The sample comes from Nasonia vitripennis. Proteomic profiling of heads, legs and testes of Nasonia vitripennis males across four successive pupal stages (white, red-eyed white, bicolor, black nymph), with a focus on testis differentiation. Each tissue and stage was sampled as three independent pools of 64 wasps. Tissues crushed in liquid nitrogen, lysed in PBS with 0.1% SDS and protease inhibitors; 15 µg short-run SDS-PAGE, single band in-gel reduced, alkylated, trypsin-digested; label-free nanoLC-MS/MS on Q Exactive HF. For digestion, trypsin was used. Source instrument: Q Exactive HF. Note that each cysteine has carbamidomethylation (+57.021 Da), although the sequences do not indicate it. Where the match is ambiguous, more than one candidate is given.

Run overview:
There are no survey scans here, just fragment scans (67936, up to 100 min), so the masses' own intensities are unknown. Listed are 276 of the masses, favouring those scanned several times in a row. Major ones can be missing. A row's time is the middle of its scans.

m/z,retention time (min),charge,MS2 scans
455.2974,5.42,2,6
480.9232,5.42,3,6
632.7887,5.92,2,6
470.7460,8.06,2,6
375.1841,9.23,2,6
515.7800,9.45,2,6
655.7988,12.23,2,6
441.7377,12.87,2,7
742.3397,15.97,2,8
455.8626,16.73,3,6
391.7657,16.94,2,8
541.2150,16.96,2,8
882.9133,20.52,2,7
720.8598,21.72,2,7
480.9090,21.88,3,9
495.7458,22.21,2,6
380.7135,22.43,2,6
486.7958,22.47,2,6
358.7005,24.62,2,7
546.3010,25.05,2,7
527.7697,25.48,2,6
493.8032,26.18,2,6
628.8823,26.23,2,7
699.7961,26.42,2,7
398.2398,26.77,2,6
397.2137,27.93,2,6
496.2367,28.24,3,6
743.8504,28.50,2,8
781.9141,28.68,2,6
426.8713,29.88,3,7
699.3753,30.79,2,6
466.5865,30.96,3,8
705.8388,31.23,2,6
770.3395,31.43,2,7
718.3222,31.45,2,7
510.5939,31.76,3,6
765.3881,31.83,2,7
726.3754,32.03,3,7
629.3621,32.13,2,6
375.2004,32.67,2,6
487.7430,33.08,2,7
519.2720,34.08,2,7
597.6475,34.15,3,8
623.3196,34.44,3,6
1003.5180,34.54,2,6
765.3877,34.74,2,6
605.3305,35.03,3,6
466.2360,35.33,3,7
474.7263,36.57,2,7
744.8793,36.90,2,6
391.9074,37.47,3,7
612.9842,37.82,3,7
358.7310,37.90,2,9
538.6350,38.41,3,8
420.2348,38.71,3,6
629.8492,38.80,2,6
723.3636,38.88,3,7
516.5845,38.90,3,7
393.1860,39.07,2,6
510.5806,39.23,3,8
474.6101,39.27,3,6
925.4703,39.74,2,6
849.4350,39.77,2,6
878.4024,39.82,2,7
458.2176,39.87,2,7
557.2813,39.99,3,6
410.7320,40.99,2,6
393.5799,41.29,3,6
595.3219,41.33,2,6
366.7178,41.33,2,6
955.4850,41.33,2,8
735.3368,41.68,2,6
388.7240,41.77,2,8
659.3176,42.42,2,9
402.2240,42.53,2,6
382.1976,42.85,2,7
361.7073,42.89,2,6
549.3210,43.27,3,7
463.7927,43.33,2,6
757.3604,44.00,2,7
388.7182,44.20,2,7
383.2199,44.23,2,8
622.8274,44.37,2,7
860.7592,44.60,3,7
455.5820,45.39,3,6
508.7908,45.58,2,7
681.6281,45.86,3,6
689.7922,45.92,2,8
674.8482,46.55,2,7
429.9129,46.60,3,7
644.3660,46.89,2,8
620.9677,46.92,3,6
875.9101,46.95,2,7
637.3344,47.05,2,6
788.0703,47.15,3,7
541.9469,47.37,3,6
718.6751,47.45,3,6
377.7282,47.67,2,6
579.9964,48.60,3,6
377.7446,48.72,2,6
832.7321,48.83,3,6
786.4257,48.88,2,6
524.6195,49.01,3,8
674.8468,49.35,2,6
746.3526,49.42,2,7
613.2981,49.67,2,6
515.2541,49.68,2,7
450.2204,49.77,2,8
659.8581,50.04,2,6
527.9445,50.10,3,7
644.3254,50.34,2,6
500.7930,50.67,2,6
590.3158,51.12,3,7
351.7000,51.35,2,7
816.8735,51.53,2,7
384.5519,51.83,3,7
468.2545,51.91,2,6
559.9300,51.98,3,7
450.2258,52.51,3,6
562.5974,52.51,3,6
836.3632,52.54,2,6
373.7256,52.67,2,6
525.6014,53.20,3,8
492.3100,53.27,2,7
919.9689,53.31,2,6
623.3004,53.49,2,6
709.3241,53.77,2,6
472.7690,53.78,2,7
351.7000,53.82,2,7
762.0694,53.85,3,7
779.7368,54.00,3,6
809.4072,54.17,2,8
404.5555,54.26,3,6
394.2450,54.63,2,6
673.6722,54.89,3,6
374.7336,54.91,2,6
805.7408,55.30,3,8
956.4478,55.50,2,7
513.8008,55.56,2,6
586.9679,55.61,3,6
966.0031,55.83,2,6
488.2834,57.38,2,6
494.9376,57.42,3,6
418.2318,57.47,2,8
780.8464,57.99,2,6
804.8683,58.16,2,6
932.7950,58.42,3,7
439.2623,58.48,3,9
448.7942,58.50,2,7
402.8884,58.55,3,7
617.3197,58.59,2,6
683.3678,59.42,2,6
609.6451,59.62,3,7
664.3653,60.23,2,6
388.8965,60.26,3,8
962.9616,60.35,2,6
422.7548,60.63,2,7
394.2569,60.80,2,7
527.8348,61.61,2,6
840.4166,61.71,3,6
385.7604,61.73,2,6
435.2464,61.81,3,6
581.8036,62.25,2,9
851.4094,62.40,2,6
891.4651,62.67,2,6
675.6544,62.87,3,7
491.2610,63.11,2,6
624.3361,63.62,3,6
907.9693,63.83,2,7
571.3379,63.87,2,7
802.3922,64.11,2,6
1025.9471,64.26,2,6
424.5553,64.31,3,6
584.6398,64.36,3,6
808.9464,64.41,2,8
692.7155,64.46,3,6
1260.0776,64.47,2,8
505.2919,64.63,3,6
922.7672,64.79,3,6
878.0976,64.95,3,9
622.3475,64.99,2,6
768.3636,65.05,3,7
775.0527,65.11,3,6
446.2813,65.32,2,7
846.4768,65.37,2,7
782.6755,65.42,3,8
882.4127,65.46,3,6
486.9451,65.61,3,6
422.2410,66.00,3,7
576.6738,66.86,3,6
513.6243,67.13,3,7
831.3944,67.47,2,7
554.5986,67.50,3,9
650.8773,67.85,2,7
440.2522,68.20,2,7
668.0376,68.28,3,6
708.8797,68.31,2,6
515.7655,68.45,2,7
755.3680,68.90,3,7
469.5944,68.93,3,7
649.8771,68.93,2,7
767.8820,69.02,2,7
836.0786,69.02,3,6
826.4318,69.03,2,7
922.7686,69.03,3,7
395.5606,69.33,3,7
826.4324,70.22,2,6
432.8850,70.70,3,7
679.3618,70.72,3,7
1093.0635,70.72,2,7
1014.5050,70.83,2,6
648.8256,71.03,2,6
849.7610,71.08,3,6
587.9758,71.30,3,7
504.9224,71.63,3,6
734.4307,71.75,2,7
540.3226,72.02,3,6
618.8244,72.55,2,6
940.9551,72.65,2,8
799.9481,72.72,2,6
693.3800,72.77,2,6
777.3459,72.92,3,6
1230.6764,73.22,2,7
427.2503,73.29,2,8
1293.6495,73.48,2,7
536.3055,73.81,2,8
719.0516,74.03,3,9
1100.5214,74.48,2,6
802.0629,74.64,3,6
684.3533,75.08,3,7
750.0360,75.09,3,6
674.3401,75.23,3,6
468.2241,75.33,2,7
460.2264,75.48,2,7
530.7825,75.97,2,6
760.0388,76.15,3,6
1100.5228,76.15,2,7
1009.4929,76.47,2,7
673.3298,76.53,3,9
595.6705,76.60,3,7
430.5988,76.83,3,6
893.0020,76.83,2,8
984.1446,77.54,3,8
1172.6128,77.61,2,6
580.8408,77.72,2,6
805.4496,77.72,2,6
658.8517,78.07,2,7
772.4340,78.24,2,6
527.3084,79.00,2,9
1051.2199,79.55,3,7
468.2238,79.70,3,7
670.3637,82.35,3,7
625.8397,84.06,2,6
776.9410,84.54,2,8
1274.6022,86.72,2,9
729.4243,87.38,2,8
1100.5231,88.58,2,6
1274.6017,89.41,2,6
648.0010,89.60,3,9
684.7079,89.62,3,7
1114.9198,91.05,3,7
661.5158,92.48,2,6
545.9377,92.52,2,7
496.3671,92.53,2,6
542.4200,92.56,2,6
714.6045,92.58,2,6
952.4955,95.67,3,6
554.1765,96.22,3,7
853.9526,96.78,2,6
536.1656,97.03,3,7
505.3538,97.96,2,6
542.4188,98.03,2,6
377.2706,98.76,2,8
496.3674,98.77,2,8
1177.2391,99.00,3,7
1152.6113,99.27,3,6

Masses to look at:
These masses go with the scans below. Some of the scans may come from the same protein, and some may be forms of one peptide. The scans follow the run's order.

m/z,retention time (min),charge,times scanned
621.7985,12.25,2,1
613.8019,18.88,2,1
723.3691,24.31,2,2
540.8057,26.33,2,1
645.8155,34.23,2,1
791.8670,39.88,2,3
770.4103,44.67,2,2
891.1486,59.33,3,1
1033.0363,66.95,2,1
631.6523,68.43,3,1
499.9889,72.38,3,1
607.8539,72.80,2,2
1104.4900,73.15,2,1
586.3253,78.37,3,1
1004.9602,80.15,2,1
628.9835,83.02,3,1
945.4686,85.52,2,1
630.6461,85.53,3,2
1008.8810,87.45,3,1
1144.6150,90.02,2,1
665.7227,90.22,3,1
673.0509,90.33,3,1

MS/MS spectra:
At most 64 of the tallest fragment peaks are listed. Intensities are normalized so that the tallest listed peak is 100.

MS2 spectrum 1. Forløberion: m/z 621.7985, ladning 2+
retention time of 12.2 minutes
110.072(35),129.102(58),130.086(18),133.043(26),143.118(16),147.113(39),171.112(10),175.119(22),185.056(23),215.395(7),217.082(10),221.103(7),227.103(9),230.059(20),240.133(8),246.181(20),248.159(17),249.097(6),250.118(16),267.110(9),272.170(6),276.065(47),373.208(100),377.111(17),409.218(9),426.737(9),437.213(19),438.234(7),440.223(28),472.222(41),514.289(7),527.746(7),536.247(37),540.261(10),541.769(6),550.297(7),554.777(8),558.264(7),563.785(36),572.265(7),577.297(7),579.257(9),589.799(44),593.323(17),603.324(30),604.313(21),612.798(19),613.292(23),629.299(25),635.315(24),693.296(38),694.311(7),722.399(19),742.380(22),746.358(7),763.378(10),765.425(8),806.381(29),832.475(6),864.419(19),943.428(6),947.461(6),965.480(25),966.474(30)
Peptide matches:
#1 VAEHINEM[Oxidation]QR, confident, 99%
Annotated peaks: 110.07 (Imm-H), 143.12 (a2+), 171.11 (b2+), 175.12 (y1+), 409.22 (a4+), 437.21 (b4+), 440.22 (y7-CH4SO++), 472.22 (y7++), 527.75 (y8-H2O++), 540.26 (y9-CH4SO++), 550.30 (b5+), 572.27 (y9++), 579.26 (y4+), 589.80 (parent-CH4SO++), 612.80 (parent-H2O++), 629.30 (y5-CH4SO+), 693.30 (y5+), 742.38 (y6-CH4SO+), 806.38 (y6+)
Likely also present: CDTTQVCQTK, charge 2, m/z 620.77; its peaks: 147.11 (y1+), 248.16 (y2+), 276.07 (b2+), 377.11 (b3+), 536.25 (y4+), 635.32 (y5+), 763.38 (y6+), 864.42 (y7+)

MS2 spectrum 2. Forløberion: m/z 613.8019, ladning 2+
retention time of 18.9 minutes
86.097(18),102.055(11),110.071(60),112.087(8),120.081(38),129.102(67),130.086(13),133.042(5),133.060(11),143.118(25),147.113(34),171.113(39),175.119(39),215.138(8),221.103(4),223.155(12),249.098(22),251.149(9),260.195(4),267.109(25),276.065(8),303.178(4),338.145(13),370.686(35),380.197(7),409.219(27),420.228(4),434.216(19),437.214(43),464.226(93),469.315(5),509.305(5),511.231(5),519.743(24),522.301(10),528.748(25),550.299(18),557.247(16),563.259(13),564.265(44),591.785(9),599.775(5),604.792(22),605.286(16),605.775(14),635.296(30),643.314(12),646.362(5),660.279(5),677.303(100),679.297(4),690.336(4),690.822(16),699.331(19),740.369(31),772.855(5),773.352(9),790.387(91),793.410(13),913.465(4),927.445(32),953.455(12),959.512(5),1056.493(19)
Against scan 1, this peptide measures about 15.99 Da lighter. Recurring here: that scan's b2+, b4+, b5+ and y1+. Shifted by that mass, divided by the ion's charge: that scan's y4+ to 563.26, y5+ to 677.30, y6+ to 790.39, y7++ to 464.23, y9++ to 564.27.
Peptide matches:
#1 VAEHINEMQR, confident, 99%
Annotated peaks: 86.10 (Imm-L/I), 102.06 (Imm-E), 110.07 (Imm-H), 112.09 (Imm-R-NH3), 143.12 (a2+), 171.11 (b2+), 175.12 (y1+), 223.16 (int. HI-CO), 249.10 (int. EH-H2O), 251.15 (int. HI), 267.11 (int. EH), 303.18 (y2+), 338.15 (int. AEH), 409.22 (a4+), 434.22 (y3+), 437.21 (b4+), 464.23 (y7++), 519.74 (y8-H2O++), 522.30 (a5+), 528.75 (y8++), 550.30 (b5+), 563.26 (y4+), 564.27 (y9++), 604.79 (parent-H2O++), 605.29 (parent-NH3++), 660.28 (y5-NH3+), 677.30 (y5+), 773.35 (y6-NH3+), 790.39 (y6+), 927.45 (y7+), 1056.49 (y8+)

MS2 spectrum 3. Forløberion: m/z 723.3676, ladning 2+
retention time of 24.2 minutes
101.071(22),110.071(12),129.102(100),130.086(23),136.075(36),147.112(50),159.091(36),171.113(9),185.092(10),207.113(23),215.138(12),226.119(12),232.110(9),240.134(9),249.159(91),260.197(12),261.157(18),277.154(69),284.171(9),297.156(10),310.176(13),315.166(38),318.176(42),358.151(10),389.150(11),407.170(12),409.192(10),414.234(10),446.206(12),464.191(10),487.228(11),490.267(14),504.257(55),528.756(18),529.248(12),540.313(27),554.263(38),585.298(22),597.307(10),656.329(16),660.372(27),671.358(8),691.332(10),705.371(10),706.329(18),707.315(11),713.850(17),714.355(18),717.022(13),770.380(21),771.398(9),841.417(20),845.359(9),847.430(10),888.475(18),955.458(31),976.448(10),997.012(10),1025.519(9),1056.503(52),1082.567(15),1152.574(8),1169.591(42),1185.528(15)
Peptide matches:
#1 YIITNATQQEHK, fairly confident, 90%
Annotated peaks: 101.07 (Imm-Q), 110.07 (Imm-H), 129.10 (y1-H2O+), 130.09 (y1-NH3+), 136.08 (Imm-Y), 147.11 (y1+), 249.16 (a2+), 277.15 (b2+), 284.17 (y2+), 528.76 (y9++), 585.30 (y10++), 770.38 (y6+), 841.42 (y7+), 955.46 (y8+), 1056.50 (y9+), 1169.59 (y10+)

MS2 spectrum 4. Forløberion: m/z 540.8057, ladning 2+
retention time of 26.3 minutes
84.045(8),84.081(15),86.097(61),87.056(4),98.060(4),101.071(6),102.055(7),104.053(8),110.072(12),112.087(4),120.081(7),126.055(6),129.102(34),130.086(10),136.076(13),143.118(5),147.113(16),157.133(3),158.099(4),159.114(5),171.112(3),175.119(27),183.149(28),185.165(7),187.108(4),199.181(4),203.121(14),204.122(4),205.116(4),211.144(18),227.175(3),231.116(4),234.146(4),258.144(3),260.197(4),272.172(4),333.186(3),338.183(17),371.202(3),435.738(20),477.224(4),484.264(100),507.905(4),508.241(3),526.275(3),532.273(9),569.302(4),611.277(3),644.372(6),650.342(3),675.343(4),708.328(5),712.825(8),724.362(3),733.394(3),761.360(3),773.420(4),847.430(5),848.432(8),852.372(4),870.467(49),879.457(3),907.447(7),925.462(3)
Peptide matches:
#1 IPPEGQAQLK, confident, 99%
Annotated peaks: 84.05 (Imm-E-H2O), 84.08 (Imm-K-NH3), 86.10 (Imm-L/I), 101.07 (Imm-Q), 102.06 (Imm-E), 129.10 (y1-H2O+), 130.09 (y1-NH3+), 147.11 (y1+), 183.15 (a2+), 211.14 (b2+), 260.20 (y2+), 435.74 (y8++), 484.26 (y9++), 611.28 (int. PEGQAQ), 644.37 (y6+), 675.34 (b7-H2O+), 773.42 (y7+), 870.47 (y8+)

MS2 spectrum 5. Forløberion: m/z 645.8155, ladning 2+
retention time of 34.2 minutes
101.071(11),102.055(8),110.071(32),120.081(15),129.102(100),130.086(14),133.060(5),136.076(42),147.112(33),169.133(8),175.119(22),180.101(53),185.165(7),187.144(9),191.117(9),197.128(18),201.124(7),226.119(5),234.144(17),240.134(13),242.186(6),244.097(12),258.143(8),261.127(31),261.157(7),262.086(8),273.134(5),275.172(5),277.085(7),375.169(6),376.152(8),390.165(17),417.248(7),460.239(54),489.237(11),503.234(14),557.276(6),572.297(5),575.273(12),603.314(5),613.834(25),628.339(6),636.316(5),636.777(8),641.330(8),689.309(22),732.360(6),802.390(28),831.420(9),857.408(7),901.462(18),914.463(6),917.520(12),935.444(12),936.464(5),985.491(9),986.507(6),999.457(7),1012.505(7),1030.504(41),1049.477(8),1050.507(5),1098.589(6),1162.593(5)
Peptide matches:
#1 LM[Oxidation]EVINDPESK, confident, 99%
Annotated peaks: 102.06 (Imm-E), 129.10 (y1-H2O+), 130.09 (y1-NH3+), 147.11 (y1+), 197.13 (b2-CH4SO+), 234.14 (y2+), 261.13 (b2+), 376.15 (int. M[Oxidation]EV), 390.17 (b3+), 460.24 (y4+), 489.24 (b4+), 689.31 (y6+), 802.39 (y7+), 901.46 (y8+), 1030.50 (y9+)

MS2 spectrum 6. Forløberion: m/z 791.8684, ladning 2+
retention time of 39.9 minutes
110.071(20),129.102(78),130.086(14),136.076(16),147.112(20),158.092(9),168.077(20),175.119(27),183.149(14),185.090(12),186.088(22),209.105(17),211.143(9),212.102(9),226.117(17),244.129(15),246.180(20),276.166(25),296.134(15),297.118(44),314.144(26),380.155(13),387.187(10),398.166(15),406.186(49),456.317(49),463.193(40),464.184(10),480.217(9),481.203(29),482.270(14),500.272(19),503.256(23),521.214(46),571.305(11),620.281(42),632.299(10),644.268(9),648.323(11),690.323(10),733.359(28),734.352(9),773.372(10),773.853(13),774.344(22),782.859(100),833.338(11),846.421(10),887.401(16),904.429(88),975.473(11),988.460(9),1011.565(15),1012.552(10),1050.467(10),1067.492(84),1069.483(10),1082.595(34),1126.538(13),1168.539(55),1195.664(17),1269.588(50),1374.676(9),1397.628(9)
Peptide matches:
#1 QGQTTYNGLVDCAR, confident, 99%
Annotated peaks: 136.08 (Imm-Y), 158.09 (a2+), 168.08 (b2-H2O+), 175.12 (y1+), 186.09 (b2+), 296.13 (b3-H2O+), 297.12 (b3-NH3+), 314.14 (b3+), 387.19 (y7-NH3++), 398.17 (b4-NH3+), 406.19 (y3+), 521.21 (y4+), 620.28 (y5+), 690.32 (y12-H2O++), 733.36 (y6+), 782.86 (parent-H2O++), 833.34 (b8-NH3+), 887.40 (y8-NH3+), 904.43 (y8+), 1050.47 (y9-NH3+), 1067.49 (y9+), 1168.54 (y10+), 1269.59 (y11+)

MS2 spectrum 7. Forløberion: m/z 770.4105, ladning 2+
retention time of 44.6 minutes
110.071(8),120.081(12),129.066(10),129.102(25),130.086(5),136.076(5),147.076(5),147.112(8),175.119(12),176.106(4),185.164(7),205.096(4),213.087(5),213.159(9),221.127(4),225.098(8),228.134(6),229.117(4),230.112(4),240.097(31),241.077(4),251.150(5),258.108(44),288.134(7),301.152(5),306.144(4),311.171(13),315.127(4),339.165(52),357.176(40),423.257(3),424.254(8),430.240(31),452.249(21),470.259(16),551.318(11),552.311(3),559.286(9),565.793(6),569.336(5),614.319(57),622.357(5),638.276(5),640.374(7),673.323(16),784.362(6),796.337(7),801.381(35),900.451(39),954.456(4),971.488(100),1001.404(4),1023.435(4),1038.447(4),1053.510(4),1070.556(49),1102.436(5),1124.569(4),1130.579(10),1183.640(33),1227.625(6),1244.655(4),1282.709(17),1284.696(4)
Peptide matches:
#1 EQVLVAVQNEPSAR, confident, 99%
Annotated peaks: 175.12 (y1+), 185.16 (int. VL-CO), 213.16 (int. VL), 228.13 (int. QV), 230.11 (a2+), 240.10 (b2-H2O+), 258.11 (b2+), 339.17 (b3-H2O+), 357.18 (b3+), 430.24 (y4+), 452.25 (b4-H2O+), 470.26 (b4+), 551.32 (b5-H2O+), 559.29 (y5+), 622.36 (b6-H2O+), 673.32 (y6+), 784.36 (y7-NH3+), 801.38 (y7+), 900.45 (y8+), 954.46 (y9-NH3+), 971.49 (y9+), 1070.56 (y10+), 1183.64 (y11+), 1282.71 (y12+)

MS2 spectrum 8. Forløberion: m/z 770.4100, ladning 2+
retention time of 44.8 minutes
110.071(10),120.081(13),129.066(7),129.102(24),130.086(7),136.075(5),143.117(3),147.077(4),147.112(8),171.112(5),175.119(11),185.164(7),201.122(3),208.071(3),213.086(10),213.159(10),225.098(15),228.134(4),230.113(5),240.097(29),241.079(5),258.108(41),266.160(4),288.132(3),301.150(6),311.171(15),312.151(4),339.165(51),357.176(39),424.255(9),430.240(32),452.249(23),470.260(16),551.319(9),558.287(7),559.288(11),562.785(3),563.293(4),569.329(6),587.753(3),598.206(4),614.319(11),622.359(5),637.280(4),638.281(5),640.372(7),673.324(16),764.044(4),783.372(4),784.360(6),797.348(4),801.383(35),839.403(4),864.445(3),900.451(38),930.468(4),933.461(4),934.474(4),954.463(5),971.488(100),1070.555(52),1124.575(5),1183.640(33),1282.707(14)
Same precursor as scan 7 and at about the same time. Recurring here: that scan's y4+, y6+, y7+, y8+, y9+, y10+, y11+ and y12+.
Peptide matches:
#1 EQVLVAVQNEPSAR, confident, 99%
Annotated peaks: 143.12 (int. VA-CO), 171.11 (int. VA), 175.12 (y1+), 185.16 (int. VL-CO), 213.16 (int. VL), 228.13 (int. QV), 230.11 (a2+), 240.10 (b2-H2O+), 241.08 (b2-NH3+), 258.11 (b2+), 339.17 (b3-H2O+), 357.18 (b3+), 430.24 (y4+), 452.25 (b4-H2O+), 470.26 (b4+), 551.32 (b5-H2O+), 569.33 (b5+), 622.36 (b6-H2O+), 673.32 (y6+), 783.37 (y7-H2O+), 784.36 (y7-NH3+), 801.38 (y7+), 900.45 (y8+), 954.46 (y9-NH3+), 971.49 (y9+), 1070.56 (y10+), 1183.64 (y11+), 1282.71 (y12+)

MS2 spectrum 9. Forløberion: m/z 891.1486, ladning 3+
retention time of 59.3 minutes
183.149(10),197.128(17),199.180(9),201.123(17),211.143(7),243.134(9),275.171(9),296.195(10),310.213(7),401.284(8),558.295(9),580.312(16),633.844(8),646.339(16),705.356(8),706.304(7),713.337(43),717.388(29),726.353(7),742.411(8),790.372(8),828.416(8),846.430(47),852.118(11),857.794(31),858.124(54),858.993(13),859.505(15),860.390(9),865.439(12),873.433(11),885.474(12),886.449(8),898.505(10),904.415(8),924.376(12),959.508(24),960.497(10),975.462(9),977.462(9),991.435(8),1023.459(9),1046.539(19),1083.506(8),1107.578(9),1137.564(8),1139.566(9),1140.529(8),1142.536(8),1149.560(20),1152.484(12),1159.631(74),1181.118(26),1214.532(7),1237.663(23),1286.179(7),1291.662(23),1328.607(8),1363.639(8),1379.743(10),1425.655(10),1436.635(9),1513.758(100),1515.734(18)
Peptide matches:
#1 VPLSETIRPICLPSNKENLYAGAK via the M+1 peak, fairly confident, 90%
Annotated peaks: 197.13 (b2+), 201.12 (y2-NH3+), 275.17 (y3+), 310.21 (b3+), 633.84 (b11++), 646.34 (y12++), 857.79 (y23+++), 858.12 (y23+++ isotope), 865.44 (y8+), 959.51 (b17-NH3++), 1107.58 (y10+), 1181.12 (y21++), 1237.66 (y22++), 1286.18 (y23++), 1291.66 (y12+)

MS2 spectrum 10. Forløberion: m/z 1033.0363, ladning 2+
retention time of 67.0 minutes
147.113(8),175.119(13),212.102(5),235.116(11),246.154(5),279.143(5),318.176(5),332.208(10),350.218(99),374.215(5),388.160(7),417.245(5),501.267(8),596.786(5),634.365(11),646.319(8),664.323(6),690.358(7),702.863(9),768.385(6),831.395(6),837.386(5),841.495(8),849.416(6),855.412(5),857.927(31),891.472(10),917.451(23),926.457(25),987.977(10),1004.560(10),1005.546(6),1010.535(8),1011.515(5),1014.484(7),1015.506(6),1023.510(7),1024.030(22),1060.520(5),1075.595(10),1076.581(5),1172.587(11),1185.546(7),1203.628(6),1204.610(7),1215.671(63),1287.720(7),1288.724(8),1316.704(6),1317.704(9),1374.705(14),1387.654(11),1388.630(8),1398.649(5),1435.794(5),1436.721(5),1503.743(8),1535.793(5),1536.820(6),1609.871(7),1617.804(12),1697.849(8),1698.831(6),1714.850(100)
Peptide matches:
#1 VLHPNEGNQALQEFLQAR via the M+1 peak, confident, 99%
Annotated peaks: 175.12 (y1+), 212.10 (int. PN), 246.15 (y2+), 332.21 (b3-H2O+), 350.22 (b3+), 374.22 (y3+), 634.37 (y5+), 690.36 (b6+), 849.42 (y15-NH3++), 857.93 (y15++), 891.47 (y7+), 917.45 (y16-H2O++), 926.46 (y16++), 1004.56 (y8+), 1023.51 (parent-H2O++), 1024.03 (parent-NH3++), 1060.52 (b10+), 1075.60 (y9+), 1203.63 (y10+), 1317.70 (y11+), 1374.71 (y12+), 1503.74 (y13+), 1617.80 (y14+), 1697.85 (y15-NH3+), 1714.85 (y15+)

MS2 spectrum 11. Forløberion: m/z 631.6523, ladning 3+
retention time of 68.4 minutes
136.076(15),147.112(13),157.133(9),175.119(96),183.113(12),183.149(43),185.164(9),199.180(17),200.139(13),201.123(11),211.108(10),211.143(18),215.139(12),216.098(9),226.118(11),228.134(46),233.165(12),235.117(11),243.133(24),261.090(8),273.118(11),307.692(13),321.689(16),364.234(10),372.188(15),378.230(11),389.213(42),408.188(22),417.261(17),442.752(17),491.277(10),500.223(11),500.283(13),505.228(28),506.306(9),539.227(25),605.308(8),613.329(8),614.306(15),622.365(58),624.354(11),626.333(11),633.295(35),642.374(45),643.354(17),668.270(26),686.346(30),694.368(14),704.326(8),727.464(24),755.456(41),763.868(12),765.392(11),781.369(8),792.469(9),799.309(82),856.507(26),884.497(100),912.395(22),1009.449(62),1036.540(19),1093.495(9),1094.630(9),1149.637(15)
Peptide matches:
#1 FLRPQLEPIMEMCTK, confident, 99%
Annotated peaks: 147.11 (y1+), 183.15 (int. PI-CO), 211.14 (int. PI), 215.14 (int. LE-CO), 226.12 (int. PQ), 233.17 (a2+), 243.13 (int. LE), 261.09 (int. ME), 321.69 (b5++), 378.23 (b6++), 408.19 (y3+), 417.26 (b3+), 442.75 (b7++), 491.28 (b8++), 505.23 (y8++), 539.23 (y4+), 624.35 (b5-H2O+), 642.37 (b5+), 668.27 (y5+), 727.46 (a6+), 755.46 (b6+), 799.31 (y6+), 856.51 (a7+), 884.50 (b7+), 912.40 (y7+), 1009.45 (y8+), 1094.63 (b9+)

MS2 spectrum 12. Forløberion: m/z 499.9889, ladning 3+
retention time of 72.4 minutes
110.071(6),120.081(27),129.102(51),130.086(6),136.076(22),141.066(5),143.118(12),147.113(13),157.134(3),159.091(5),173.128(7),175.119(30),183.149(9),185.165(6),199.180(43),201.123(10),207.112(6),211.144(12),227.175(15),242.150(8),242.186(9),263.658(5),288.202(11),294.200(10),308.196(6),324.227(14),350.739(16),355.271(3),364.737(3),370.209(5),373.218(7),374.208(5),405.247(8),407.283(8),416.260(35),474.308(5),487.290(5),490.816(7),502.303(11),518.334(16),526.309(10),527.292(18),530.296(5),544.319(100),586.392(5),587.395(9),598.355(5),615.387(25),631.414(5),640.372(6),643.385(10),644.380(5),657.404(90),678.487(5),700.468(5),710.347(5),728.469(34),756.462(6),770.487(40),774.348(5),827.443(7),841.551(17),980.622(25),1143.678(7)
Peptide matches:
#1 ILKYPLLLQQLR, confident, 99%
Annotated peaks: 136.08 (Imm-Y), 175.12 (y1+), 183.15 (int. PL-CO), 199.18 (a2+), 211.14 (int. PL), 227.18 (b2+), 242.15 (int. LQ), 242.19 (int. LK), 288.20 (y2+), 308.20 (b5++), 324.23 (int. PLL), 355.27 (b3+), 364.74 (b6++), 370.21 (int. LQQ), 374.21 (int. YPL), 405.25 (int. LKY), 416.26 (y3+), 487.29 (int. YPLL), 490.82 (y8++), 502.30 (int. LKYP), 518.33 (b4+), 526.31 (y4-H2O+), 527.29 (y4-NH3+), 544.32 (y4+), 587.40 (a5+), 598.36 (b5-NH3+), 615.39 (b5+), 640.37 (y5-NH3+), 657.40 (y5+), 728.47 (b6+), 770.49 (y6+), 841.55 (b7+), 980.62 (y8+), 1143.68 (y9+)

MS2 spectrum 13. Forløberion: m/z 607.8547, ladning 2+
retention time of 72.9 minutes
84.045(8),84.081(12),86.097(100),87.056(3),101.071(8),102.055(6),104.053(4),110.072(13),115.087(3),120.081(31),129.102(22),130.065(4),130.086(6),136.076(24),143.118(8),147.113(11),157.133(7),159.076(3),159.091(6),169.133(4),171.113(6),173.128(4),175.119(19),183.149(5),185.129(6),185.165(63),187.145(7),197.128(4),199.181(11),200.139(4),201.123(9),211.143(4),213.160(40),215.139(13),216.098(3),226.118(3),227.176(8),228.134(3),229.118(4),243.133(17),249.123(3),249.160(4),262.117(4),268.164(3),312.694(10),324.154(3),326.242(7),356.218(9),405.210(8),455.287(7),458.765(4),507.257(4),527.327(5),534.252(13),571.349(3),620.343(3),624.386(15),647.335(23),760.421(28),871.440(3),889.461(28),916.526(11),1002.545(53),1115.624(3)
Peptide matches:
#1 VILELIETER, confident, 99%
Annotated peaks: 84.05 (Imm-E-H2O), 86.10 (Imm-L/I), 102.06 (Imm-E), 175.12 (y1+), 185.17 (a2+), 199.18 (int. IL-CO), 213.16 (b2+), 215.14 (int. LE-CO), 227.18 (int. IL), 243.13 (int. LE), 326.24 (b3+), 356.22 (int. ILE), 405.21 (y3+), 455.29 (b4+), 534.25 (y4+), 647.34 (y5+), 760.42 (y6+), 889.46 (y7+), 1002.55 (y8+), 1115.62 (y9+)

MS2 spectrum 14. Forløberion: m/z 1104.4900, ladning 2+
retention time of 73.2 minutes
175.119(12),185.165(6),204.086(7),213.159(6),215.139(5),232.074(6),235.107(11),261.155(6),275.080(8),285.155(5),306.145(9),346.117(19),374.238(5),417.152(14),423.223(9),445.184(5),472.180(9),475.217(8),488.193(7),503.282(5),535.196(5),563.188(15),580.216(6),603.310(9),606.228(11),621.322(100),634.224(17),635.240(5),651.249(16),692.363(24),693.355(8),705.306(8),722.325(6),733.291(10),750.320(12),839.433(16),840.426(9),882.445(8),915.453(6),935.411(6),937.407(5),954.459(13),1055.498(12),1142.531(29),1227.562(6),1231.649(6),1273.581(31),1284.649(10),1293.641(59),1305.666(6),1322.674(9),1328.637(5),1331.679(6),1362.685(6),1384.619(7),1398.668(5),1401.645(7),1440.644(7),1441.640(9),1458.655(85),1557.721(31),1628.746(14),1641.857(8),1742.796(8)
Peptide matches:
#1 YAACNAVGQMSTDFAPTFEK, confident, 99%
Annotated peaks: 232.07 (int. AC), 235.11 (b2+), 275.08 (int. CN), 285.16 (int. NAV), 306.15 (b3+), 346.12 (int. ACN), 417.15 (int. AACN), 423.22 (y3+), 445.18 (int. CNAV), 475.22 (int. PTFE), 563.19 (b5-NH3+), 580.22 (b5+), 603.31 (y5-H2O+), 621.32 (y5+), 634.22 (b6-NH3+), 651.25 (b6+), 692.36 (y6+), 722.33 (a7+), 733.29 (b7-NH3+), 750.32 (b7+), 839.43 (y7+), 935.41 (b9+), 954.46 (y8+), 1055.50 (y9+), 1142.53 (y10+), 1273.58 (y11+), 1384.62 (y12-NH3+), 1401.65 (y12+), 1440.64 (y13-H2O+), 1441.64 (y13-NH3+), 1458.66 (y13+), 1557.72 (y14+), 1628.75 (y15+), 1742.80 (y16+)

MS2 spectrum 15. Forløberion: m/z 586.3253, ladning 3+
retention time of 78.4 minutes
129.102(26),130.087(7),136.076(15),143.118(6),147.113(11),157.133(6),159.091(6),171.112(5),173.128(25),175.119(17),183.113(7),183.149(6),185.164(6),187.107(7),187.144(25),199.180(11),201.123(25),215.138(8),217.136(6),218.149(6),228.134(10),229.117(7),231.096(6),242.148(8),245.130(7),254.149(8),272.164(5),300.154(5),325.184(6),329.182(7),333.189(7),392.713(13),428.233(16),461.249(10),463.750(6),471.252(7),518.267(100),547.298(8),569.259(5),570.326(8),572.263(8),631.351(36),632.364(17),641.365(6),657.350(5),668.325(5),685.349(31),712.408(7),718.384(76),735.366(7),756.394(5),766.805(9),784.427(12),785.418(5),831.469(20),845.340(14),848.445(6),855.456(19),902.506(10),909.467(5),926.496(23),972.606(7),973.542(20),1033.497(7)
Peptide matches:
#1 DVKDNLVAALSIGQTGR, confident, 99%
Annotated peaks: 143.12 (int. VA-CO), 171.11 (int. VA), 173.13 (int. LS-CO), 175.12 (y1+), 183.11 (int. LS-H2O), 187.11 (a2+), 201.12 (int. LS), 228.13 (int. NL), 242.15 (int. VAA), 325.18 (b3-H2O+), 333.19 (y3+), 392.71 (b7++), 428.23 (b8++), 461.25 (y4+), 463.75 (b9++), 518.27 (y5+), 572.26 (b5+), 631.35 (y6+), 641.37 (y13-H2O++), 668.33 (b6-NH3+), 685.35 (b6+), 718.38 (y7+), 784.43 (b7+), 831.47 (y8+), 855.46 (b8+), 902.51 (y9+), 909.47 (b9-NH3+), 926.50 (b9+), 973.54 (y10+)

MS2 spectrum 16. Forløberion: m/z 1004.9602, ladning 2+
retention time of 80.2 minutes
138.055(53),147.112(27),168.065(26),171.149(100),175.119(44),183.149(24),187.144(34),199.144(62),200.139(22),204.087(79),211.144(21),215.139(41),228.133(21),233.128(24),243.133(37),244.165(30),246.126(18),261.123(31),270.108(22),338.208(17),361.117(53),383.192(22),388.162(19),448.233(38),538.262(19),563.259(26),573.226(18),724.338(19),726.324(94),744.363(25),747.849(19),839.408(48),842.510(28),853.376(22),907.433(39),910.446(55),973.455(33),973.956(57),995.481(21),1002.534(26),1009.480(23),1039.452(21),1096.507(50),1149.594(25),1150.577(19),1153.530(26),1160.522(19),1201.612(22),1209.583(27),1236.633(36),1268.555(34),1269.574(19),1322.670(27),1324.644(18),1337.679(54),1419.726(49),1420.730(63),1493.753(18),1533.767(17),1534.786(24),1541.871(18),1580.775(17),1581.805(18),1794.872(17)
Peptide matches: no peptide assigned

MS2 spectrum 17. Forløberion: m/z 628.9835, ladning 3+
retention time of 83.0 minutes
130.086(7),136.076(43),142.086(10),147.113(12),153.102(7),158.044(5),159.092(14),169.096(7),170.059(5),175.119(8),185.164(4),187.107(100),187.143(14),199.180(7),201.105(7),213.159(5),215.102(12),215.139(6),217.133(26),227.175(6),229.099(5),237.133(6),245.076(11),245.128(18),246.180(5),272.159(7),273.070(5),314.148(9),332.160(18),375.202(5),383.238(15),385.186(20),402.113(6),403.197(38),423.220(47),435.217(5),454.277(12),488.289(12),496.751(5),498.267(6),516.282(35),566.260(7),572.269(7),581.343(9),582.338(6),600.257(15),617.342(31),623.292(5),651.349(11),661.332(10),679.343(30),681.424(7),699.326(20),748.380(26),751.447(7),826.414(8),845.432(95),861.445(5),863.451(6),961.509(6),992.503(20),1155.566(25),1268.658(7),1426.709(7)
Peptide matches:
#1 DVPFSAIYFPMYAHVK, confident, 99%
Annotated peaks: 130.09 (y1-NH3+), 136.08 (Imm-Y), 147.11 (y1+), 187.11 (a2+), 201.11 (int. PM-CO), 215.10 (b2+), 217.13 (int. PF-CO), 229.10 (int. PM), 237.13 (int. HV), 245.13 (int. PF), 246.18 (y2+), 272.16 (int. SAI), 314.15 (int. PFS-H2O), 332.16 (int. PFS), 383.24 (y3+), 403.20 (int. PFSA), 423.22 (y7++), 454.28 (y4+), 496.75 (y8++), 516.28 (int. PFSAI), 600.26 (int. PMYAH), 617.34 (y5+), 679.34 (int. PFSAIY), 699.33 (int. PMYAHV), 748.38 (y6+), 845.43 (y7+), 992.50 (y8+), 1155.57 (y9+), 1268.66 (y10+), 1426.71 (y12+)

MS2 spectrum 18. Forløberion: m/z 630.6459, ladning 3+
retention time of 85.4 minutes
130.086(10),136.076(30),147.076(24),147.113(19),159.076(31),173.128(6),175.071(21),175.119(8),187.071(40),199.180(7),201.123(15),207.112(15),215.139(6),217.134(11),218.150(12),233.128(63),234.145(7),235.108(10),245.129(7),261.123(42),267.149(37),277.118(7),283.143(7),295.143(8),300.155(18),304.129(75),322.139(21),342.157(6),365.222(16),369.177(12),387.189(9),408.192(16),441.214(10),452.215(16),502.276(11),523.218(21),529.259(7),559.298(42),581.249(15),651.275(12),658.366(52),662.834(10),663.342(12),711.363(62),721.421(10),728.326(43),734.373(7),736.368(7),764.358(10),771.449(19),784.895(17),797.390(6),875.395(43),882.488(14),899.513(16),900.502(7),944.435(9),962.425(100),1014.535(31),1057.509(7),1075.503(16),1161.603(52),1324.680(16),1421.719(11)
Peptide matches:
#1 SSFFPYFDQIVGHFAK, confident, 99%
Annotated peaks: 130.09 (y1-NH3+), 136.08 (Imm-Y), 147.08 (a2+), 147.11 (y1+), 175.07 (b2+), 201.12 (y2-NH3+), 207.11 (int. SF-CO), 217.13 (int. FP-CO), 218.15 (y2+), 233.13 (int. PY-CO), 235.11 (int. SF), 245.13 (int. FP), 261.12 (int. PY), 267.15 (int. FF-CO), 295.14 (int. FF), 304.13 (b3-H2O+), 322.14 (b3+), 342.16 (int. GHF), 365.22 (y3+), 408.19 (int. FPY), 502.28 (y4+), 523.22 (int. PYFD), 559.30 (y5+), 651.28 (int. PYFDQ), 658.37 (y6+), 662.83 (y11++), 663.34 (y11++ isotope), 711.36 (y12++), 764.36 (int. PYFDQI), 771.45 (y7+), 784.90 (y13++), 882.49 (y8-NH3+), 899.51 (y8+), 1014.54 (y9+), 1161.60 (y10+), 1421.72 (y12+)

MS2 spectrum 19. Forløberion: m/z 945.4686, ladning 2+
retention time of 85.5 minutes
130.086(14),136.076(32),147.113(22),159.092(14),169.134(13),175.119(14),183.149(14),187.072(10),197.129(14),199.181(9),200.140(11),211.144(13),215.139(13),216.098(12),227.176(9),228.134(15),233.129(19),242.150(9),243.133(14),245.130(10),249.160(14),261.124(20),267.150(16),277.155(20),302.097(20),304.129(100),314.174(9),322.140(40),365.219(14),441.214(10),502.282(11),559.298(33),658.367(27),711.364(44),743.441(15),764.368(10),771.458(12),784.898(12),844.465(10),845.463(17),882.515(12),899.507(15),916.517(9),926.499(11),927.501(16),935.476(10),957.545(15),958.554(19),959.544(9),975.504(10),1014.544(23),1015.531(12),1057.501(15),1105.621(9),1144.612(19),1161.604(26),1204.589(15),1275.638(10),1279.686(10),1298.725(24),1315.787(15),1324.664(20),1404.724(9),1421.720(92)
The same neutral mass as scan 18, in a different charge state and at about the same time. Recurring here: that scan's y6+, y7+, y8+, y9+, y10+, y12+, y12++ and y13++.
Peptide matches:
#1 SSFFPYFDQIVGHFAK, confident, 99%
Annotated peaks: 130.09 (y1-NH3+), 136.08 (Imm-Y), 147.11 (y1+), 200.14 (y2-H2O+), 233.13 (int. PY-CO), 242.15 (int. QI), 245.13 (int. FP), 261.12 (int. PY), 304.13 (b3-H2O+), 322.14 (b3+), 365.22 (y3+), 502.28 (y4+), 559.30 (y5+), 658.37 (y6+), 711.36 (y12++), 771.46 (y7+), 784.90 (y13++), 899.51 (y8+), 1014.54 (y9+), 1161.60 (y10+), 1324.66 (y11+), 1421.72 (y12+)

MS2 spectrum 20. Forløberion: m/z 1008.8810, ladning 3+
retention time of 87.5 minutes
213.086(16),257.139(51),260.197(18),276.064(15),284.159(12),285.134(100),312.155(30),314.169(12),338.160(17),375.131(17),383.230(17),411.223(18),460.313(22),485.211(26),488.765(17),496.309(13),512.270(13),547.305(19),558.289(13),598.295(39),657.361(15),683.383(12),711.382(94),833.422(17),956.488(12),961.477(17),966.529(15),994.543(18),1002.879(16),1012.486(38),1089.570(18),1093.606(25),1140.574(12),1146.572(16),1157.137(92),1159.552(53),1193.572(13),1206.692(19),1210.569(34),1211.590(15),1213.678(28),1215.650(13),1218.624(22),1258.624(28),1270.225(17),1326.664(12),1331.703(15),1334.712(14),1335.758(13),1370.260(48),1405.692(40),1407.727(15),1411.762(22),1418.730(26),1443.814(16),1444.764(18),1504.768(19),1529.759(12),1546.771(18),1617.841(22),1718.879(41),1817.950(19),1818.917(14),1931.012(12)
Peptide matches:
#1 HFAELLPSVVLVTAQSIEKQEEDSLLK via the M+1 peak, confident, 99%
Annotated peaks: 257.14 (a2+), 260.20 (y2+), 284.16 (int. PSV), 285.13 (b2+), 314.17 (int. AEL), 338.16 (b3-H2O+), 383.23 (int. PSVV), 460.31 (y4+), 485.21 (b4+), 488.77 (b9-H2O++), 496.31 (int. PSVVL), 547.31 (b10++), 598.30 (b5+), 657.36 (y11-H2O++), 683.38 (a6+), 711.38 (b6+), 833.42 (y7+), 961.48 (y8+), 994.54 (b9+), 1002.88 (parent-NH3+++), 1089.57 (y9+), 1093.61 (b10+), 1157.14 (y21++), 1206.69 (b11+), 1213.68 (y22++), 1218.62 (y10+), 1270.23 (y23++), 1331.70 (y11+), 1334.71 (y24++), 1370.26 (y25++), 1418.73 (y12+), 1443.81 (y26++), 1529.76 (y13-NH3+), 1546.77 (y13+), 1617.84 (y14+), 1718.88 (y15+), 1817.95 (y16+), 1931.01 (y17+)

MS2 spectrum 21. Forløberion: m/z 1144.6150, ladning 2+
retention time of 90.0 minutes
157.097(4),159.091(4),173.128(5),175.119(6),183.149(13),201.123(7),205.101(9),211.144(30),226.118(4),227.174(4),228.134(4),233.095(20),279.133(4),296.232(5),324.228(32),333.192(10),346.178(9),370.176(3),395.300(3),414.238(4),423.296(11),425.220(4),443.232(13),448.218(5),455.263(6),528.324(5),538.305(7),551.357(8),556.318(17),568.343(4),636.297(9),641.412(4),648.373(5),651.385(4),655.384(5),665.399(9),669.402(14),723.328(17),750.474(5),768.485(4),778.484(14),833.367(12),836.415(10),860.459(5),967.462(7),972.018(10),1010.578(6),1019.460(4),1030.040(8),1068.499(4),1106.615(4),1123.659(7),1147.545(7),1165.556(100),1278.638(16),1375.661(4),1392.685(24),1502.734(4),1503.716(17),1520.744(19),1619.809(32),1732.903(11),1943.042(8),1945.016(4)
Peptide matches:
#1 TMLPLIVQNIPTMLSSTDWK, fairly confident, 90%
Annotated peaks: 159.09 (Imm-W), 173.13 (int. LS-CO), 183.15 (int. LP-CO), 201.12 (int. LS), 205.10 (a2+), 211.14 (int. LP), 227.17 (int. LI), 228.13 (int. VQ), 233.10 (b2+), 324.23 (int. LPL), 333.19 (y2+), 346.18 (b3+), 423.30 (int. PLIV), 425.22 (b4-H2O+), 443.23 (b4+), 448.22 (y3+), 455.26 (int. IVQN), 528.32 (a5+), 538.31 (b5-H2O+), 551.36 (int. PLIVQ), 556.32 (b5+), 636.30 (y5+), 651.39 (b6-H2O+), 665.40 (int. PLIVQN), 669.40 (b6+), 723.33 (y6+), 836.42 (y7+), 967.46 (y8+), 972.02 (y17++), 1010.58 (b9+), 1068.50 (y9+), 1106.62 (b10-NH3+), 1123.66 (b10+), 1147.55 (y10-H2O+), 1165.56 (y10+), 1278.64 (y11+), 1375.66 (y12-NH3+), 1392.69 (y12+), 1502.73 (y13-H2O+), 1503.72 (y13-NH3+), 1520.74 (y13+), 1619.81 (y14+), 1732.90 (y15+), 1943.04 (y17+)

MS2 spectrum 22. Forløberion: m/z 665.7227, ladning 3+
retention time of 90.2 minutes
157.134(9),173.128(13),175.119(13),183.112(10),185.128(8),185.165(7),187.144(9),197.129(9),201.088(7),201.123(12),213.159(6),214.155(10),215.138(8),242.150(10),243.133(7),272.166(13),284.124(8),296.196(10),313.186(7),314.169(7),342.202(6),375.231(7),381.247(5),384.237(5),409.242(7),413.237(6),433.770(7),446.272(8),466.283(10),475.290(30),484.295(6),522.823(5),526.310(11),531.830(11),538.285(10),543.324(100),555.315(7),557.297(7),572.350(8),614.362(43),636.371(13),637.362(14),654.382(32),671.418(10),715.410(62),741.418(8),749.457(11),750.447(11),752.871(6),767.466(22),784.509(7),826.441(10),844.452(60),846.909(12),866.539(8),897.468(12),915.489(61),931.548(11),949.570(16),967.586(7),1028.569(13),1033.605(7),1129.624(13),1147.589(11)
Peptide matches:
#1 QLALEVIVTLAETAPATVR, confident, 99%
Annotated peaks: 157.13 (int. LA-CO), 173.13 (int. VT-CO), 175.12 (y1+), 183.11 (int. VT-H2O), 185.13 (int. LA), 185.17 (int. VI-CO), 187.14 (int. TL-CO), 197.13 (int. TL-H2O), 201.09 (int. AE), 201.12 (int. VT), 213.16 (int. VI), 214.16 (a2+), 215.14 (int. TL), 242.15 (b2+), 243.13 (int. LE), 272.17 (y5++), 313.19 (b3+), 314.17 (int. ALE), 342.20 (int. LEV), 375.23 (y3+), 409.24 (b4-NH3+), 413.24 (int. ALEV), 446.27 (y4+), 538.29 (b5-NH3+), 543.32 (y5+), 555.32 (b5+), 614.36 (y6+), 636.37 (b6-H2O+), 637.36 (b6-NH3+), 654.38 (b6+), 715.41 (y7+), 749.46 (b7-H2O+), 767.47 (b7+), 826.44 (y8-H2O+), 844.45 (y8+), 866.54 (b8+), 915.49 (y9+), 949.57 (b9-H2O+), 967.59 (b9+), 1028.57 (y10+), 1129.62 (y11+)

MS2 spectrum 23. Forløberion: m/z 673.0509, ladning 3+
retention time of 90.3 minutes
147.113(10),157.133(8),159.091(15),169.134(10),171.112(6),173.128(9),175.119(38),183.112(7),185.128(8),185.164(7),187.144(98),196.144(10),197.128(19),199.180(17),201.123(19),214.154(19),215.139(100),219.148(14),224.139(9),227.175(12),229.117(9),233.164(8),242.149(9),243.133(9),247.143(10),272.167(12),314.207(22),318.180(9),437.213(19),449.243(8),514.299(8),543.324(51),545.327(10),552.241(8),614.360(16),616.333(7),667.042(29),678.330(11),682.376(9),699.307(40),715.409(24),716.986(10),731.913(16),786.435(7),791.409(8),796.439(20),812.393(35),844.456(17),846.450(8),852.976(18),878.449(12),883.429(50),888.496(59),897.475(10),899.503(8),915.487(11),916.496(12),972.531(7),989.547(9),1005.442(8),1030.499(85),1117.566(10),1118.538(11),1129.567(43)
Peptide matches: none found

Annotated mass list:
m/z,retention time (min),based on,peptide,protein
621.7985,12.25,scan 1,VAEHINEM[Oxidation]QR,Still life (A0A7M7QZ34)
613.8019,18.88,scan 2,VAEHINEMQR,Still life (A0A7M7QZ34)
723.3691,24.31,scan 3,YIITNATQQEHK,TOG domain-containing protein (A0A7M7G908)
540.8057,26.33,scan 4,IPPEGQAQLK,TOG domain-containing protein (A0A7M7G908)
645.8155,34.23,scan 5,LM[Oxidation]EVINDPESK,TOG domain-containing protein (A0A7M7G908)
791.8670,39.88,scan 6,QGQTTYNGLVDCAR,EF-hand domain-containing protein (A0A7M7Q8R4)
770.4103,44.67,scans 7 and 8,EQVLVAVQNEPSAR,TOG domain-containing protein (A0A7M7G908)
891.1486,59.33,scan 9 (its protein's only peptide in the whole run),VPLSETIRPICLPSNKENLYAGAK via the M+1 peak,Peptidase S1 domain-containing protein (A0A7M6UDL4) (rests on one peptide)
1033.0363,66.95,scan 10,VLHPNEGNQALQEFLQAR via the M+1 peak,Still life (A0A7M7QZ34)
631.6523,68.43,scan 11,FLRPQLEPIMEMCTK,TOG domain-containing protein (A0A7M7G908)
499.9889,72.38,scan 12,ILKYPLLLQQLR,Still life (A0A7M7QZ34)
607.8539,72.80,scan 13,VILELIETER,Still life (A0A7M7QZ34)
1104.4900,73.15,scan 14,YAACNAVGQMSTDFAPTFEK,TOG domain-containing protein (A0A7M7G908)
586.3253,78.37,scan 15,DVKDNLVAALSIGQTGR,EF-hand domain-containing protein (A0A7M7Q8R4)
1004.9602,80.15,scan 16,no label,-
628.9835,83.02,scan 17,DVPFSAIYFPMYAHVK,EF-hand domain-containing protein (A0A7M7Q8R4)
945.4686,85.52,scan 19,SSFFPYFDQIVGHFAK,TOG domain-containing protein (A0A7M7G908)
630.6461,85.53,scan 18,SSFFPYFDQIVGHFAK,TOG domain-containing protein (A0A7M7G908)
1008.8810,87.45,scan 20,HFAELLPSVVLVTAQSIEKQEEDSLLK via the M+1 peak,TOG domain-containing protein (A0A7M7G908)
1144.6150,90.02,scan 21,TMLPLIVQNIPTMLSSTDWK,TOG domain-containing protein (A0A7M7G908)
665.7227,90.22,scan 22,QLALEVIVTLAETAPATVR,TOG domain-containing protein (A0A7M7G908)
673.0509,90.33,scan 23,no label,-

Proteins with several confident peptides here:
- Scans 1, 2, 10, 12 and 13: 4 peptides of Still life (A0A7M7QZ34). These scans cover residues 1469-1478, 1580-1597, 1618-1629 and 1652-1661 of its 2086 residues.
- Scans 3, 4, 5, 7, 8, 11, 14, 18, 19, 20, 21 and 22: 10 peptides of TOG domain-containing protein (100114314, A0A7M7G908). These scans cover residues 78-101, 210-236, 248-262, 275-293, 353-372, 416-435, 539-550, 851-866 and 947-957 of its 1096 residues.
- Scans 6, 15 and 17: 3 peptides of EF-hand domain-containing protein (A0A7M7Q8R4). These scans cover residues 208-224, 515-530 and 576-589 of its 695 residues.